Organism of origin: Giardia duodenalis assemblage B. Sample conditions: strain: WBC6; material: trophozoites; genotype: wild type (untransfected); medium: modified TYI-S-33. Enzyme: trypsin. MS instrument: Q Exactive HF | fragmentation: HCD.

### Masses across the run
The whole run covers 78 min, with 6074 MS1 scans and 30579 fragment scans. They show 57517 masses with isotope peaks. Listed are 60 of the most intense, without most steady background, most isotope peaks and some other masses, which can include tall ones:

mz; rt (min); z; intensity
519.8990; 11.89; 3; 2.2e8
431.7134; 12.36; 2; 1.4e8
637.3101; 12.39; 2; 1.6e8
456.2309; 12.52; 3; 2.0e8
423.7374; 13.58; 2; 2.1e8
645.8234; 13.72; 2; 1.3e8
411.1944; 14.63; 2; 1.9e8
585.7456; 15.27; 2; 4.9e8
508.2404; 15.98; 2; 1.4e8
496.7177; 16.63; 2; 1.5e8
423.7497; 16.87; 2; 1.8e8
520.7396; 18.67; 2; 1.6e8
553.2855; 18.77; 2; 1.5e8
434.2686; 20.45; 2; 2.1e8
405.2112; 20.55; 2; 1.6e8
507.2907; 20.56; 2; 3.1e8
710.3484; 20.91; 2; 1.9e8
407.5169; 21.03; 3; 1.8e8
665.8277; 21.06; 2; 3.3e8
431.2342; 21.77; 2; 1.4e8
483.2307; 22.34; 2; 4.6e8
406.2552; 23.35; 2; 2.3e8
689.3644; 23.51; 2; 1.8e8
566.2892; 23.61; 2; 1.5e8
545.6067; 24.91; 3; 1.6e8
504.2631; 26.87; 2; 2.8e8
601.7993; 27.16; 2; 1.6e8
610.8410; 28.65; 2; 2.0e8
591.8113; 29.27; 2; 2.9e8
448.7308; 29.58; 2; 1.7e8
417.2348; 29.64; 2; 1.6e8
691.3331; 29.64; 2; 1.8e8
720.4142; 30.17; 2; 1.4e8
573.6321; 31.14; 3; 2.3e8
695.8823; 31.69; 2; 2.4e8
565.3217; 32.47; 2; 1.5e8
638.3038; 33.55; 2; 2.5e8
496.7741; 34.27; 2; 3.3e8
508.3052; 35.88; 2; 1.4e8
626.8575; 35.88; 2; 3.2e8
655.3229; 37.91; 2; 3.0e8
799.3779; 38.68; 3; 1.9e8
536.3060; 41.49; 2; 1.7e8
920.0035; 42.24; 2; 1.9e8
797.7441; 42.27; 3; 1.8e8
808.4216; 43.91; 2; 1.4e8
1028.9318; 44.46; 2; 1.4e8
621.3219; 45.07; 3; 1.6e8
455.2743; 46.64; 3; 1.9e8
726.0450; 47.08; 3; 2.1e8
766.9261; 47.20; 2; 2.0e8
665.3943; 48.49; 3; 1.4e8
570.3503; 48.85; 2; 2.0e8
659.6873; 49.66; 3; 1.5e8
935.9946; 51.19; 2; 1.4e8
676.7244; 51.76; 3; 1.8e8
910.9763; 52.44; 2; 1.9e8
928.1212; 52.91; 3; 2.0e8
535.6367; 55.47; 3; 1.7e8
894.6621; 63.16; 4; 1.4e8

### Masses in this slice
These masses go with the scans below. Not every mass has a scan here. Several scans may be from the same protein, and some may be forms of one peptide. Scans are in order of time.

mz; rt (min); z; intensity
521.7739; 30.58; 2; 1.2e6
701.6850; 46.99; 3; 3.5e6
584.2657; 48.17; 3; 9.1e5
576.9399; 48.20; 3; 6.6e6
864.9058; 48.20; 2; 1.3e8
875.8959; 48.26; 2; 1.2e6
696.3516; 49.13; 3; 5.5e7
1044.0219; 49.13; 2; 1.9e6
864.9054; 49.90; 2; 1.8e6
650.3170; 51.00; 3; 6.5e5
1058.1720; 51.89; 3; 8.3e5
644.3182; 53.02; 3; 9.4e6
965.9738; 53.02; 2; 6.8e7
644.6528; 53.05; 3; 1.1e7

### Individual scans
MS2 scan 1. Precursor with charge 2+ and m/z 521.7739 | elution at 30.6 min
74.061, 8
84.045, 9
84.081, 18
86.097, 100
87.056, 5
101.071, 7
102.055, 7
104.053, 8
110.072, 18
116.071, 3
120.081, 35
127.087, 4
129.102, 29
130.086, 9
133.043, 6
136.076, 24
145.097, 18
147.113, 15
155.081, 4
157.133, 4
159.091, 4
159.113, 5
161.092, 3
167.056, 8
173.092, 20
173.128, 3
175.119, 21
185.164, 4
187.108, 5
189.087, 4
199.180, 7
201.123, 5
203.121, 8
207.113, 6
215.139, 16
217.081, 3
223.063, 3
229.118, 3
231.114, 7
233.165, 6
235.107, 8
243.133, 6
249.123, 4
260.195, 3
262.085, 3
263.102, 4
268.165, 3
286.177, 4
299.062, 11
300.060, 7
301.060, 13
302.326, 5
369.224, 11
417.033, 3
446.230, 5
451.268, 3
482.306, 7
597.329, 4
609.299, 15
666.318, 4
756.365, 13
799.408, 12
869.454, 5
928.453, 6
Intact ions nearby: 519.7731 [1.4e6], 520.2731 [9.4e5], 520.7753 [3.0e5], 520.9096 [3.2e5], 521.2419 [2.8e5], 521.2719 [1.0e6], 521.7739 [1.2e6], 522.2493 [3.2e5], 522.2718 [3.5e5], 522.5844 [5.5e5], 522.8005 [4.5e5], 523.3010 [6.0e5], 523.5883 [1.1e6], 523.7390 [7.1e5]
Suggested sequence: VSVC(cam)DIPPR, fairly confident, 85%; or TALFYAAER picked at isotope +1, doubtful, 10%
Different peptides fit this precursor.
From: Tubulin beta chain (QR46_4886, A0A132NM57)
Annotated peaks (best match):
86.10 immonium L/I
133.04 immonium C(cam)
159.11 a2
175.12 y1
187.11 b2
268.17 b3-H2O
286.18 b3
369.22 y3
482.31 y4
597.33 y5

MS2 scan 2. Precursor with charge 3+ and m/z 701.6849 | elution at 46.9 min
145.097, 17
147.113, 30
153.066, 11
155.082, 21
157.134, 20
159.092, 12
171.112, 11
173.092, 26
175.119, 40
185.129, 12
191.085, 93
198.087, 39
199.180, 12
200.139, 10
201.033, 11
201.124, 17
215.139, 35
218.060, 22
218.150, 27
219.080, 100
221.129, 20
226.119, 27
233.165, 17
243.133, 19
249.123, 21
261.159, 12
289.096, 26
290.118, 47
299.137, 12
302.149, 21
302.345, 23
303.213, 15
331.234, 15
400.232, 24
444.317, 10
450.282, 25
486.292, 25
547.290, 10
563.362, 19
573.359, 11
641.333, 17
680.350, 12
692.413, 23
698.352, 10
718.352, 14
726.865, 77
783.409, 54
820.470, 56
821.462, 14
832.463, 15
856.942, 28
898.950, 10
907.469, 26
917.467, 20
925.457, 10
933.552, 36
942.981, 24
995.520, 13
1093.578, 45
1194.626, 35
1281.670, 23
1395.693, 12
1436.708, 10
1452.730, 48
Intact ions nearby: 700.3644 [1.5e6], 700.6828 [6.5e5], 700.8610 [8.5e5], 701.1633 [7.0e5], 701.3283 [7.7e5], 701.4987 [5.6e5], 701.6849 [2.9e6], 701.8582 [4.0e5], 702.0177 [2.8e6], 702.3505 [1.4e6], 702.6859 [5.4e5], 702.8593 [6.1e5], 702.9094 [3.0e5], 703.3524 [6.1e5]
Suggested sequence: M(ox)AATFIGNSTC(cam)IQELFKR, confident, 99%
From: Tubulin beta chain (QR46_4886, A0A132NM57)
Annotated peaks:
145.10 internal AT-CO
155.08 b2-CH4SO
171.11 internal IG
173.09 internal AT
175.12 y1
191.09 a2
215.14 internal EL-CO
219.08 b2
221.13 internal TF-CO
226.12 b3-CH4SO
233.17 internal FI-CO
243.13 internal EL
249.12 internal TF
261.16 internal FI
290.12 b3
303.21 y2
450.28 y3
547.29 y8^2
563.36 y4
641.33 y10^2
680.35 precursor-CH4SO^3
692.41 y5
698.35 y11^2
718.35 y12-NH3^2
726.87 y12^2
783.41 y13^2
820.47 y6
856.94 y14^2
898.95 y15-NH3^2
907.47 y15^2
933.55 y7
942.98 y16^2
1093.58 y8
1194.63 y9
1281.67 y10
1395.69 y11
1452.73 y12

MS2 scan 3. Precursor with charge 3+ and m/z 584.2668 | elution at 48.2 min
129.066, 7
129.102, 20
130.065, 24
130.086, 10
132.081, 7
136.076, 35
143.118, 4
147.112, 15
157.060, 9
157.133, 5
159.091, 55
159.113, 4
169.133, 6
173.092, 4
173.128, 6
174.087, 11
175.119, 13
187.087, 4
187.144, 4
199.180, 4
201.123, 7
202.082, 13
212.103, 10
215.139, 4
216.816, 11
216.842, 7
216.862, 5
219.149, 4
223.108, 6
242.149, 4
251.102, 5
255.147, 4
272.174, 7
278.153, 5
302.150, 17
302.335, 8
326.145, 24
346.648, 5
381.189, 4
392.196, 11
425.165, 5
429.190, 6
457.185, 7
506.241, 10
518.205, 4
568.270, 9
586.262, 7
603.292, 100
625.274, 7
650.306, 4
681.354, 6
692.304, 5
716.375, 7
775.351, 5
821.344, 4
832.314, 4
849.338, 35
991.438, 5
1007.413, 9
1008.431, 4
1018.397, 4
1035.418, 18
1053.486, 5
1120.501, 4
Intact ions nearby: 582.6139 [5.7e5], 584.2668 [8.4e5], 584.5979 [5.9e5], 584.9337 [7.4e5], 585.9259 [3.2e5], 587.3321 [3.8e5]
Suggested sequence: NSSYFVEWIPNNMK + a sodium ion in place of a proton (+21.982 Da) (site open), fairly confident, 90%
From: Tubulin beta chain (QR46_4886, A0A132NM57)
Annotated peaks:
129.10 y1-H2O
130.09 y1-NH3
136.08 immonium Y
147.11 y1
159.09 immonium W
174.09 a2
202.08 b2
212.10 internal PN
223.11 internal SY-CO
251.10 internal SY
278.15 y2
302.15 y5^2
326.15 internal PNN
392.20 y3
457.19 internal PNNM
506.24 y4
586.26 y5-NH3
603.29 y5
650.31 y10^2
716.38 y6
821.34 a7
832.31 b7-NH3
849.34 b7
1018.40 b8-NH3
1035.42 b8
1053.49 y8

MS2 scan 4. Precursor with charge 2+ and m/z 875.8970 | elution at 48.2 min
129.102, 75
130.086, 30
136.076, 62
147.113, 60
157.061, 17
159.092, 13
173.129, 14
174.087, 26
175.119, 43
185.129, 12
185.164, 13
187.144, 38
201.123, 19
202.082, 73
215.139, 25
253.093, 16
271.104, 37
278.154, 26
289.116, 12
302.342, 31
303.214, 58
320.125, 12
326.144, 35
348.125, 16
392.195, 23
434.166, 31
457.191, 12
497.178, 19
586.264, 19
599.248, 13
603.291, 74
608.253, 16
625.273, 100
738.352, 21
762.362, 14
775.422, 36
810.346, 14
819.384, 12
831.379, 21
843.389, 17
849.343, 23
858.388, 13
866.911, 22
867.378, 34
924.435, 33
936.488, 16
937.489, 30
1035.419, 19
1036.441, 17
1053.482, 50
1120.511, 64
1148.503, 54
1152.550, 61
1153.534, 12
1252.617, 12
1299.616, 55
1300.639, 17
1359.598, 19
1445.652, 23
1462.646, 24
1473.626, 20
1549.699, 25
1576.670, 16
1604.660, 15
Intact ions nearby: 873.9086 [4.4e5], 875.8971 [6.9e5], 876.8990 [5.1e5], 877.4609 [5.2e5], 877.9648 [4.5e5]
Same neutral mass as scan 3, at another charge and at about the same time. The peaks in common include scan 3's b2, b7, b8, y1, y2, y3, y5 and y8.
Suggested sequence: NSSYFVEWIPNNMK + a sodium ion in place of a proton (+21.982 Da) (site open), fairly confident, 90%
From: Tubulin beta chain (QR46_4886, A0A132NM57)
Annotated peaks:
129.10 y1-H2O
130.09 y1-NH3
136.08 immonium Y
147.11 y1
159.09 immonium W
174.09 a2
202.08 b2
271.10 b3-H2O
278.15 y2
289.12 b3
326.14 internal PNN
392.20 y3
434.17 b4-H2O
586.26 y5-NH3
599.25 b5
603.29 y5
849.34 b7
867.38 precursor-NH3^2
1035.42 b8
1053.48 y8
1120.51 a9
1148.50 b9
1152.55 y9
1299.62 y10
1359.60 b11
1445.65 y11-NH3
1549.70 y12

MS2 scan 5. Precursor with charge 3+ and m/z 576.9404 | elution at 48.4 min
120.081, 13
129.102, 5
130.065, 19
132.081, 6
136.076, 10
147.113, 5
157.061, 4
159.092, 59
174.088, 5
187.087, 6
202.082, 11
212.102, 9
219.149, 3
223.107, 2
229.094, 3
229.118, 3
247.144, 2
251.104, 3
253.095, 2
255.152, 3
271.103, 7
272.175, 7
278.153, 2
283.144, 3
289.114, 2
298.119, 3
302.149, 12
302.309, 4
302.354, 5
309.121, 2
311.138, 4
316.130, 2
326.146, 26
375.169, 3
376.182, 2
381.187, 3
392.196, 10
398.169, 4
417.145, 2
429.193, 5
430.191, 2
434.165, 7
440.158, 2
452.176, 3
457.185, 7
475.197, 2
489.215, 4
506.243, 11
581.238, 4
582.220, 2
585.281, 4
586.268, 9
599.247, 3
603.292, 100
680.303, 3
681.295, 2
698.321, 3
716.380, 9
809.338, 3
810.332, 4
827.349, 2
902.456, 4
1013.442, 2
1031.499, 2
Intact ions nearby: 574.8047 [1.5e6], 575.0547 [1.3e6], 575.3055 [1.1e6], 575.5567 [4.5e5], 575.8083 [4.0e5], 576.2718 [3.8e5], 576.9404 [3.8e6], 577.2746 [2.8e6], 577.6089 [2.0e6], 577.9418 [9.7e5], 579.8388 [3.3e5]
Relative to scan 3, this peptide measures about 21.98 Da lighter. Shared peaks include scan 3's b2, y1, y2, y3, y4, y5, y5^2 and y6. Shifted by that mass: scan 3's b8 to 1013.44, y8 to 1031.50.
Suggested sequence: NSSYFVEWIPNNMK, confident, 99%
From: Tubulin beta chain (QR46_4886, A0A132NM57)
Annotated peaks:
120.08 immonium F
129.10 y1-H2O
136.08 immonium Y
147.11 y1
159.09 immonium W
174.09 a2
202.08 b2
212.10 internal PN
219.15 internal FV-CO
223.11 internal SY-CO
229.09 internal NN
229.12 internal VE
247.14 internal FV
251.10 internal SY
271.10 b3-H2O
278.15 y2
283.14 internal YF-CO
289.11 b3
298.12 internal EW-H2O
302.15 y5^2
311.14 internal YF
316.13 internal EW
326.15 internal PNN
375.17 y3-NH3
392.20 y3
398.17 internal SYF
434.17 b4-H2O
452.18 b4
457.19 internal PNNM
489.22 y4-NH3
506.24 y4
581.24 b5-H2O
582.22 b5-NH3
586.27 y5-NH3
599.25 b5
603.29 y5
680.30 b6-H2O
681.30 b6-NH3
698.32 b6
716.38 y6
810.33 b7-NH3
902.46 y7
1013.44 b8
1031.50 y8

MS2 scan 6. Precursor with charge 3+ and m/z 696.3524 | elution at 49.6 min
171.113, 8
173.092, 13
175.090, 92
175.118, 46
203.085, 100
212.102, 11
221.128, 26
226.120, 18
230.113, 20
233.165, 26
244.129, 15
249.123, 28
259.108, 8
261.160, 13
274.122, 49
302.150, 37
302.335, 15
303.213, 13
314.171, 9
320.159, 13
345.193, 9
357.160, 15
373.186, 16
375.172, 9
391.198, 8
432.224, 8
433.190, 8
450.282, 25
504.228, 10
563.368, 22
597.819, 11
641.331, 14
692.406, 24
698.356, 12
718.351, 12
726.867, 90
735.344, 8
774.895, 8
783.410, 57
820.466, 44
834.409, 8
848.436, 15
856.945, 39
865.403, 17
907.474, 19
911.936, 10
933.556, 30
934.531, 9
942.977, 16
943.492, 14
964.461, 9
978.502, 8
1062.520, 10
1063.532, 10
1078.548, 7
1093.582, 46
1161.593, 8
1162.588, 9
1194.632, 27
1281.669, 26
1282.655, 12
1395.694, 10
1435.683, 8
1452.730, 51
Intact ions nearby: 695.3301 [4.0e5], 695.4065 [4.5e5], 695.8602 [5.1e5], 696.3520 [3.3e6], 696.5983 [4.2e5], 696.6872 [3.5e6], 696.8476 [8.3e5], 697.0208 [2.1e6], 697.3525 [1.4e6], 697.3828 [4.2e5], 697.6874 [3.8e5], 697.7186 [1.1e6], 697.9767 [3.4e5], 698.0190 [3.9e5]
Compared with scan 2, this peptide measures about 16.00 Da lighter. Recurring here: that scan's y11, y11^2, y12, y12^2, y13^2, y14^2, y15^2 and y16^2. Shifted by that mass: that scan's b2 to 203.09, b3 to 274.12.
Suggested sequence: MAATFIGNSTC(cam)IQELFKR, confident, 99%
From: Tubulin beta chain (QR46_4886, A0A132NM57)
Annotated peaks:
171.11 internal IG
173.09 internal AT
175.09 a2
175.12 y1
203.09 b2
221.13 internal TF-CO
226.12 internal AAT-H2O
233.17 internal FI-CO
244.13 internal AAT
249.12 internal TF
261.16 internal FI
274.12 b3
302.15 internal ATF-H2O
303.21 y2
320.16 internal ATF
357.16 b4-H2O
375.17 b4
391.20 internal AATF
432.22 internal FIGN
450.28 y3
504.23 b5-H2O
563.37 y4
597.82 y9^2
641.33 y10^2
692.41 y5
698.36 y11^2
718.35 y12-NH3^2
726.87 y12^2
774.90 y13-NH3^2
783.41 y13^2
820.47 y6
848.44 y14-NH3^2
856.95 y14^2
907.47 y15^2
933.56 y7
942.98 y16^2
978.50 y17^2
1093.58 y8
1194.63 y9
1281.67 y10
1395.69 y11
1435.68 y12-NH3
1452.73 y12

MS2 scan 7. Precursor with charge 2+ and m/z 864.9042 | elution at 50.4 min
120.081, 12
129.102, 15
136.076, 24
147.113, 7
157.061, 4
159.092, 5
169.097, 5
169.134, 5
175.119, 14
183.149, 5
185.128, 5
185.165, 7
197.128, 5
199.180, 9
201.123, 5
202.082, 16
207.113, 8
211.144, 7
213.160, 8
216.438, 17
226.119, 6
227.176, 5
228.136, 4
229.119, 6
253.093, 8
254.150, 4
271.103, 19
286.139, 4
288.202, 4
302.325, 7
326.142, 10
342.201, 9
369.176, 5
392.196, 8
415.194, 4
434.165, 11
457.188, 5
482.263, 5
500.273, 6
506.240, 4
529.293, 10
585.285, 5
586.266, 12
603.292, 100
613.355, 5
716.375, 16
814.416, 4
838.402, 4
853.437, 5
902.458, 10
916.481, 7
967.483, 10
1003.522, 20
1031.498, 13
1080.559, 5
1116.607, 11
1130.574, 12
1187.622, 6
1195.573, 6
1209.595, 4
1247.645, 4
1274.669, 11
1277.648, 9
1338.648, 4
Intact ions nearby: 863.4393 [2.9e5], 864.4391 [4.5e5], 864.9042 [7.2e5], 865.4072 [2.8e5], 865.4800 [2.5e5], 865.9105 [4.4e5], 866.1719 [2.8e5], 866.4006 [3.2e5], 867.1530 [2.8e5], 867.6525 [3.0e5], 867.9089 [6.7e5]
Same neutral mass as scan 5, in a different charge state, but 2 min later. Recurring here: scan 5's b2, y1, y3, y4, y5, y6, y7 and y8.
Suggested sequence: NSSYFVEWIPNNMK, confident, 99%
From: Tubulin beta chain (QR46_4886, A0A132NM57)
Annotated peaks:
120.08 immonium F
129.10 y1-H2O
136.08 immonium Y
147.11 y1
159.09 immonium W
183.15 internal IP-CO
201.12 internal VE-CO
202.08 b2
211.14 internal IP
229.12 internal VE
271.10 b3-H2O
392.20 y3
415.19 internal VEW
434.17 b4-H2O
457.19 internal PNNM
506.24 y4
586.27 y5-NH3
603.29 y5
716.38 y6
902.46 y7
1031.50 y8
1130.57 y9

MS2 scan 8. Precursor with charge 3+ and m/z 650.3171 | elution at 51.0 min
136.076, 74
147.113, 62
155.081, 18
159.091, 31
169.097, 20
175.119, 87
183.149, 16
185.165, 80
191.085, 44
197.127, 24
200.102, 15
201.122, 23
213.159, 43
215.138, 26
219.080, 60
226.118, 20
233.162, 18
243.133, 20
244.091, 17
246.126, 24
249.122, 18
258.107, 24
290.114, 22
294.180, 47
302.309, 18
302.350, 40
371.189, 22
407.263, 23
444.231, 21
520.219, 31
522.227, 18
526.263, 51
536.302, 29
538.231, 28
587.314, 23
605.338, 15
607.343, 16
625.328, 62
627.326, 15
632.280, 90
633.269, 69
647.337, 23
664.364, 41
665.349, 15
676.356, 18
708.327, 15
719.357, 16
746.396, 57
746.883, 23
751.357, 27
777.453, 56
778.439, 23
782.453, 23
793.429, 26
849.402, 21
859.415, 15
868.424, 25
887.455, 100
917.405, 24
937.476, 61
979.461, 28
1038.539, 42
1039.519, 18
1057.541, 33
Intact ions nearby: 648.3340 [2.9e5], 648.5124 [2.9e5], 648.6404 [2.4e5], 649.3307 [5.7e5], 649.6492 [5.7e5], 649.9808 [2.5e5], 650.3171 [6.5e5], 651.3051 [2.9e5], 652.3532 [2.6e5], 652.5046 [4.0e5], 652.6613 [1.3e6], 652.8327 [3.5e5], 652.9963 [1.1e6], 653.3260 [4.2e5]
Suggested sequence: M(ox)AATFIGNSTC(cam)IQELFK picked at isotope +2, fairly confident, 95%
From: Tubulin beta chain (QR46_4886, A0A132NM57)
Annotated peaks:
147.11 y1
155.08 b2-CH4SO
191.09 a2
219.08 b2
226.12 b3-CH4SO
290.11 b3
294.18 y2
371.19 internal IQE
407.26 y3
520.22 b5-H2O
536.30 y4
538.23 b5
587.31 b6-CH4SO
647.34 y5-NH3
664.36 y5
708.33 b7
777.45 y6
937.48 y7
1038.54 y8

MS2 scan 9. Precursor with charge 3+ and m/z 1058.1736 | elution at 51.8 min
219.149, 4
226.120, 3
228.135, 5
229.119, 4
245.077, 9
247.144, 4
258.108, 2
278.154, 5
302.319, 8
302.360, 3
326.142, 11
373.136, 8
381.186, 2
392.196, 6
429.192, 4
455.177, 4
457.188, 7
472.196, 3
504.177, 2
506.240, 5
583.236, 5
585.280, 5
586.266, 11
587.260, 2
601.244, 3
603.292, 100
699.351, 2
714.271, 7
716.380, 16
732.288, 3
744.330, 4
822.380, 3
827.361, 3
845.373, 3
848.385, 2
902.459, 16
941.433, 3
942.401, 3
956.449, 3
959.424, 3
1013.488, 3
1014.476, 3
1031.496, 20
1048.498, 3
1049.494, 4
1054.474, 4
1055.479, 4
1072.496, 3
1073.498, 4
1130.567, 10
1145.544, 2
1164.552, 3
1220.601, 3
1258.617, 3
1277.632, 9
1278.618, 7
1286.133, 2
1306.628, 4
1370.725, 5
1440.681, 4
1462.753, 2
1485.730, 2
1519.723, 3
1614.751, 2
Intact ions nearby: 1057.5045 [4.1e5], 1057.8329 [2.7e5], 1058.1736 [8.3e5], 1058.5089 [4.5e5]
Suggested sequence: EVDEQMLNIQNKNSSYFVEWIPNNMK picked at isotope +2, tentative, 50%; or EVDEQMLNIQN(deam)KNSSYFVEWIPNNMK picked at isotope +1, doubtful, 20%; or EVDEQMLNIQNKN(deam)SSYFVEWIPNNMK picked at isotope +1, doubtful, 20%
Deamidation and a 13C precursor both add about 1 Da.
From: Tubulin beta chain (QR46_4886, A0A132NM57)
Annotated peaks (best match):
219.15 internal FV-CO
228.14 internal LN
229.12 b2
245.08 internal DE
247.14 internal FV
258.11 internal EQ
278.15 y2
373.14 internal DEQ
392.20 y3
455.18 b4-H2O
457.19 internal PNNM
504.18 internal DEQM
506.24 y4
583.24 b5-H2O
586.27 y5-NH3
601.24 b5
603.29 y5
699.35 y6-NH3
714.27 b6-H2O
716.38 y6
732.29 b6
822.38 b14^2
827.36 b7-H2O
845.37 b7
902.46 y7
942.40 b8-NH3
959.42 b8
1013.49 y8-H2O
1014.48 y8-NH3
1031.50 y8
1054.47 b9-H2O
1055.48 b9-NH3
1072.50 b9
1073.50 b9 13C
1130.57 y9
1277.63 y10
1440.68 y11
1614.75 y13

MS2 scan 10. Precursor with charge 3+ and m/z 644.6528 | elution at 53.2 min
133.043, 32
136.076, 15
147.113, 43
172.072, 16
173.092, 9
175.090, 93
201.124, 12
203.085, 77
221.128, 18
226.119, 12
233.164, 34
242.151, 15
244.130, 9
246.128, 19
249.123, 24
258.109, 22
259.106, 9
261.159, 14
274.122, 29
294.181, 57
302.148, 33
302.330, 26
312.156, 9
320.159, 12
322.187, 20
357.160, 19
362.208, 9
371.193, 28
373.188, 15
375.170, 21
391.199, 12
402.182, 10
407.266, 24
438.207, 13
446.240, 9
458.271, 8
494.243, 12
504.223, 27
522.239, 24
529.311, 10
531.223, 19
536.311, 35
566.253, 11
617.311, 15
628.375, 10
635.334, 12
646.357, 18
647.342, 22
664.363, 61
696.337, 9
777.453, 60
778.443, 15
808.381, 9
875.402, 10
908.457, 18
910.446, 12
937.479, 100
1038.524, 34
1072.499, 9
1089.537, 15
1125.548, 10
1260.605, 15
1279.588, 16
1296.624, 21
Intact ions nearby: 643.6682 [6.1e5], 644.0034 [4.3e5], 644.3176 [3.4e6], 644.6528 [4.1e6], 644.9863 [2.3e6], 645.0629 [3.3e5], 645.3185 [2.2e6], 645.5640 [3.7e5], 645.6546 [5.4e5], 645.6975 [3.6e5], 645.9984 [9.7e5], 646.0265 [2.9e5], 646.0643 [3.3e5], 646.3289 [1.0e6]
Suggested sequence: MAATFIGNSTC(cam)IQELFK picked at isotope +1, confident, 99%
From: Tubulin beta chain (QR46_4886, A0A132NM57)
Annotated peaks:
133.04 immonium C(cam)
147.11 y1
172.07 internal GN
173.09 internal AT
175.09 a2
203.09 b2
221.13 internal TF-CO
226.12 internal AAT-H2O
233.16 internal FI-CO
242.15 internal IQ
244.13 internal AAT
246.13 a3
249.12 internal TF
258.11 internal QE
259.11 internal GNS
261.16 internal FI
274.12 b3
294.18 y2
302.15 internal ATF-H2O
320.16 internal ATF
357.16 b4-H2O
362.21 internal TFI
371.19 internal IQE
375.17 b4
391.20 internal AATF
402.18 internal C(cam)IQ
407.27 y3
494.24 a5
504.22 b5-H2O
522.24 b5
531.22 internal C(cam)IQE
536.31 y4
617.31 b6-H2O
646.36 y5-H2O
647.34 y5-NH3
664.36 y5
777.45 y6
875.40 b9-H2O
937.48 y7
1038.52 y8
1125.55 y9
1279.59 y11-NH3
1296.62 y11

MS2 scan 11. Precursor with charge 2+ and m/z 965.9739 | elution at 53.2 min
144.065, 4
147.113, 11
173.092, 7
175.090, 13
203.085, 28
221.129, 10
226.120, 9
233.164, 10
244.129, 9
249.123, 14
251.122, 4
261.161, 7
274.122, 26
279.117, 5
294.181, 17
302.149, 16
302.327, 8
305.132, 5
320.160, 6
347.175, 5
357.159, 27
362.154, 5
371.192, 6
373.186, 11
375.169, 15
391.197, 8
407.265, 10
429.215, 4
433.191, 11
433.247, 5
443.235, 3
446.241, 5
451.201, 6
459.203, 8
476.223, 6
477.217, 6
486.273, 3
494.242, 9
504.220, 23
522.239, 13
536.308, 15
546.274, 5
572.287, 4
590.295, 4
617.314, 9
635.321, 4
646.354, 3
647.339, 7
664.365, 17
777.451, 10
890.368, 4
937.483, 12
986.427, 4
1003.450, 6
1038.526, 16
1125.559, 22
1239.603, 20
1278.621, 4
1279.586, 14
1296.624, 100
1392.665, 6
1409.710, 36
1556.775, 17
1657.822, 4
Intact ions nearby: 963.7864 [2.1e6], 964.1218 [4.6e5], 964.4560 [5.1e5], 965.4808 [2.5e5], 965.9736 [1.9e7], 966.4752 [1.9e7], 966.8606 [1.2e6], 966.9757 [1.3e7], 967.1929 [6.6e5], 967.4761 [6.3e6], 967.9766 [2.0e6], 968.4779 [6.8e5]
Against scan 6, the neutral mass is about 156.10 Da lighter. Recurring here: that scan's b2, b3 and b4. Moved by the same mass: that scan's y2 to 147.11 (y1 here), y3 to 294.18 (y2 here), y4 to 407.27 (y3 here), y5 to 536.31 (y4 here), y6 to 664.37 (y5 here).
Suggested sequence: MAATFIGNSTC(cam)IQELFK, confident, 99%
From: Tubulin beta chain (QR46_4886, A0A132NM57)
Annotated peaks:
147.11 y1
173.09 internal AT
175.09 a2
203.09 b2
221.13 internal TF-CO
226.12 internal AAT-H2O
233.16 internal FI-CO
244.13 internal AAT
249.12 internal TF
261.16 internal FI
274.12 b3
294.18 y2
302.15 internal ATF-H2O
320.16 internal ATF
347.18 a4
357.16 b4-H2O
371.19 internal IQE
375.17 b4
391.20 internal AATF
407.27 y3
433.25 internal ATFI
494.24 a5
522.24 b5
536.31 y4
617.31 b6-H2O
635.32 b6
646.35 y5-H2O
647.34 y5-NH3
664.37 y5
777.45 y6
937.48 y7
1038.53 y8
1125.56 y9
1239.60 y10
1278.62 y11-H2O
1279.59 y11-NH3
1296.62 y11
1409.71 y12
1556.78 y13
1657.82 y14

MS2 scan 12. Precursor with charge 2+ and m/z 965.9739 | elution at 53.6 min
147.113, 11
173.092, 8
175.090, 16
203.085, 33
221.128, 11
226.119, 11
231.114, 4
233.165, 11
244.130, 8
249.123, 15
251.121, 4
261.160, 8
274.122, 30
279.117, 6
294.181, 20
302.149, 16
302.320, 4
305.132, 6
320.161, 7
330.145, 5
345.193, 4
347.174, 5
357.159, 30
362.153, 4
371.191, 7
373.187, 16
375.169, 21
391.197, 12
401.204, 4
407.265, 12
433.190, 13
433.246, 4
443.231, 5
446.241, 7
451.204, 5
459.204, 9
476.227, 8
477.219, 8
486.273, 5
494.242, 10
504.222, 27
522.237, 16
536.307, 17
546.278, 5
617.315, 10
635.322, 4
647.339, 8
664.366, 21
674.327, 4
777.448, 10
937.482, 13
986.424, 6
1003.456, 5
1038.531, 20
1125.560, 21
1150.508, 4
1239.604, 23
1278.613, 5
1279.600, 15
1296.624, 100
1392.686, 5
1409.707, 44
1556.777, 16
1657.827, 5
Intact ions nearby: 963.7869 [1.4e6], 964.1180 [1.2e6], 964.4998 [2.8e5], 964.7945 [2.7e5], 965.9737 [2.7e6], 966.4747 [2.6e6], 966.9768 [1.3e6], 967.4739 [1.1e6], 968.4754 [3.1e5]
The same precursor as scan 11 and at about the same time. Recurring here: that scan's y7, y8, y9, y10, y11, y12, y13 and y14.
Suggested sequence: MAATFIGNSTC(cam)IQELFK, confident, 99%
From: Tubulin beta chain (QR46_4886, A0A132NM57)
Annotated peaks:
147.11 y1
173.09 internal AT
175.09 a2
203.09 b2
221.13 internal TF-CO
226.12 internal AAT-H2O
231.11 internal TF-H2O
233.17 internal FI-CO
244.13 internal AAT
249.12 internal TF
261.16 internal FI
274.12 b3
294.18 y2
302.15 internal ATF-H2O
320.16 internal ATF
347.17 a4
357.16 b4-H2O
371.19 internal IQE
375.17 b4
391.20 internal AATF
407.27 y3
433.25 internal ATFI
494.24 a5
504.22 b5-H2O
522.24 b5
536.31 y4
617.32 b6-H2O
635.32 b6
647.34 y5-NH3
664.37 y5
674.33 b7-H2O
777.45 y6
937.48 y7
1038.53 y8
1125.56 y9
1239.60 y10
1278.61 y11-H2O
1279.60 y11-NH3
1296.62 y11
1392.69 y12-NH3
1409.71 y12
1556.78 y13
1657.83 y14

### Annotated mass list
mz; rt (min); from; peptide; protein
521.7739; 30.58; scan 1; VSVC(cam)DIPPR; Tubulin beta chain (A0A132NM57)
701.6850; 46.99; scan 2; M(ox)AATFIGNSTC(cam)IQELFKR; Tubulin beta chain (A0A132NM57)
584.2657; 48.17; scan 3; NSSYFVEWIPNNMK with a sodium ion in place of a proton (+21.982 Da); the site is not settled; Tubulin beta chain (A0A132NM57)
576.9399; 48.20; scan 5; NSSYFVEWIPNNMK; Tubulin beta chain (A0A132NM57)
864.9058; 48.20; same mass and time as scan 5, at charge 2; NSSYFVEWIPNNMK; Tubulin beta chain (A0A132NM57)
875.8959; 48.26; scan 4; NSSYFVEWIPNNMK and a sodium ion in place of a proton (+21.982 Da), position not fixed by the fragments; Tubulin beta chain (A0A132NM57)
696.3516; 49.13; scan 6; MAATFIGNSTC(cam)IQELFKR; Tubulin beta chain (A0A132NM57)
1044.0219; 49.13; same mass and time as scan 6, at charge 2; MAATFIGNSTC(cam)IQELFKR; Tubulin beta chain (A0A132NM57)
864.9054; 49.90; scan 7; NSSYFVEWIPNNMK; Tubulin beta chain (A0A132NM57)
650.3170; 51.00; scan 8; M(ox)AATFIGNSTC(cam)IQELFK picked at isotope +2; Tubulin beta chain (A0A132NM57)
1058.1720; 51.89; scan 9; EVDEQMLNIQNKNSSYFVEWIPNNMK picked at isotope +2 (uncertain); Tubulin beta chain (A0A132NM57)
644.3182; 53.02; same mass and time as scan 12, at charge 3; MAATFIGNSTC(cam)IQELFK; Tubulin beta chain (A0A132NM57)
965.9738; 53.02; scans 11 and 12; MAATFIGNSTC(cam)IQELFK; Tubulin beta chain (A0A132NM57)
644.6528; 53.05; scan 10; MAATFIGNSTC(cam)IQELFK picked at isotope +1; Tubulin beta chain (A0A132NM57)

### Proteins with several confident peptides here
- Scans 1, 2, 3, 4, 5, 6, 7, 8, 9, 10, 11 and 12: 5 peptides of Tubulin beta chain (QR46_4886, A0A132NM57). These scans cover residues 325-359 and 363-380 of its 447 residues.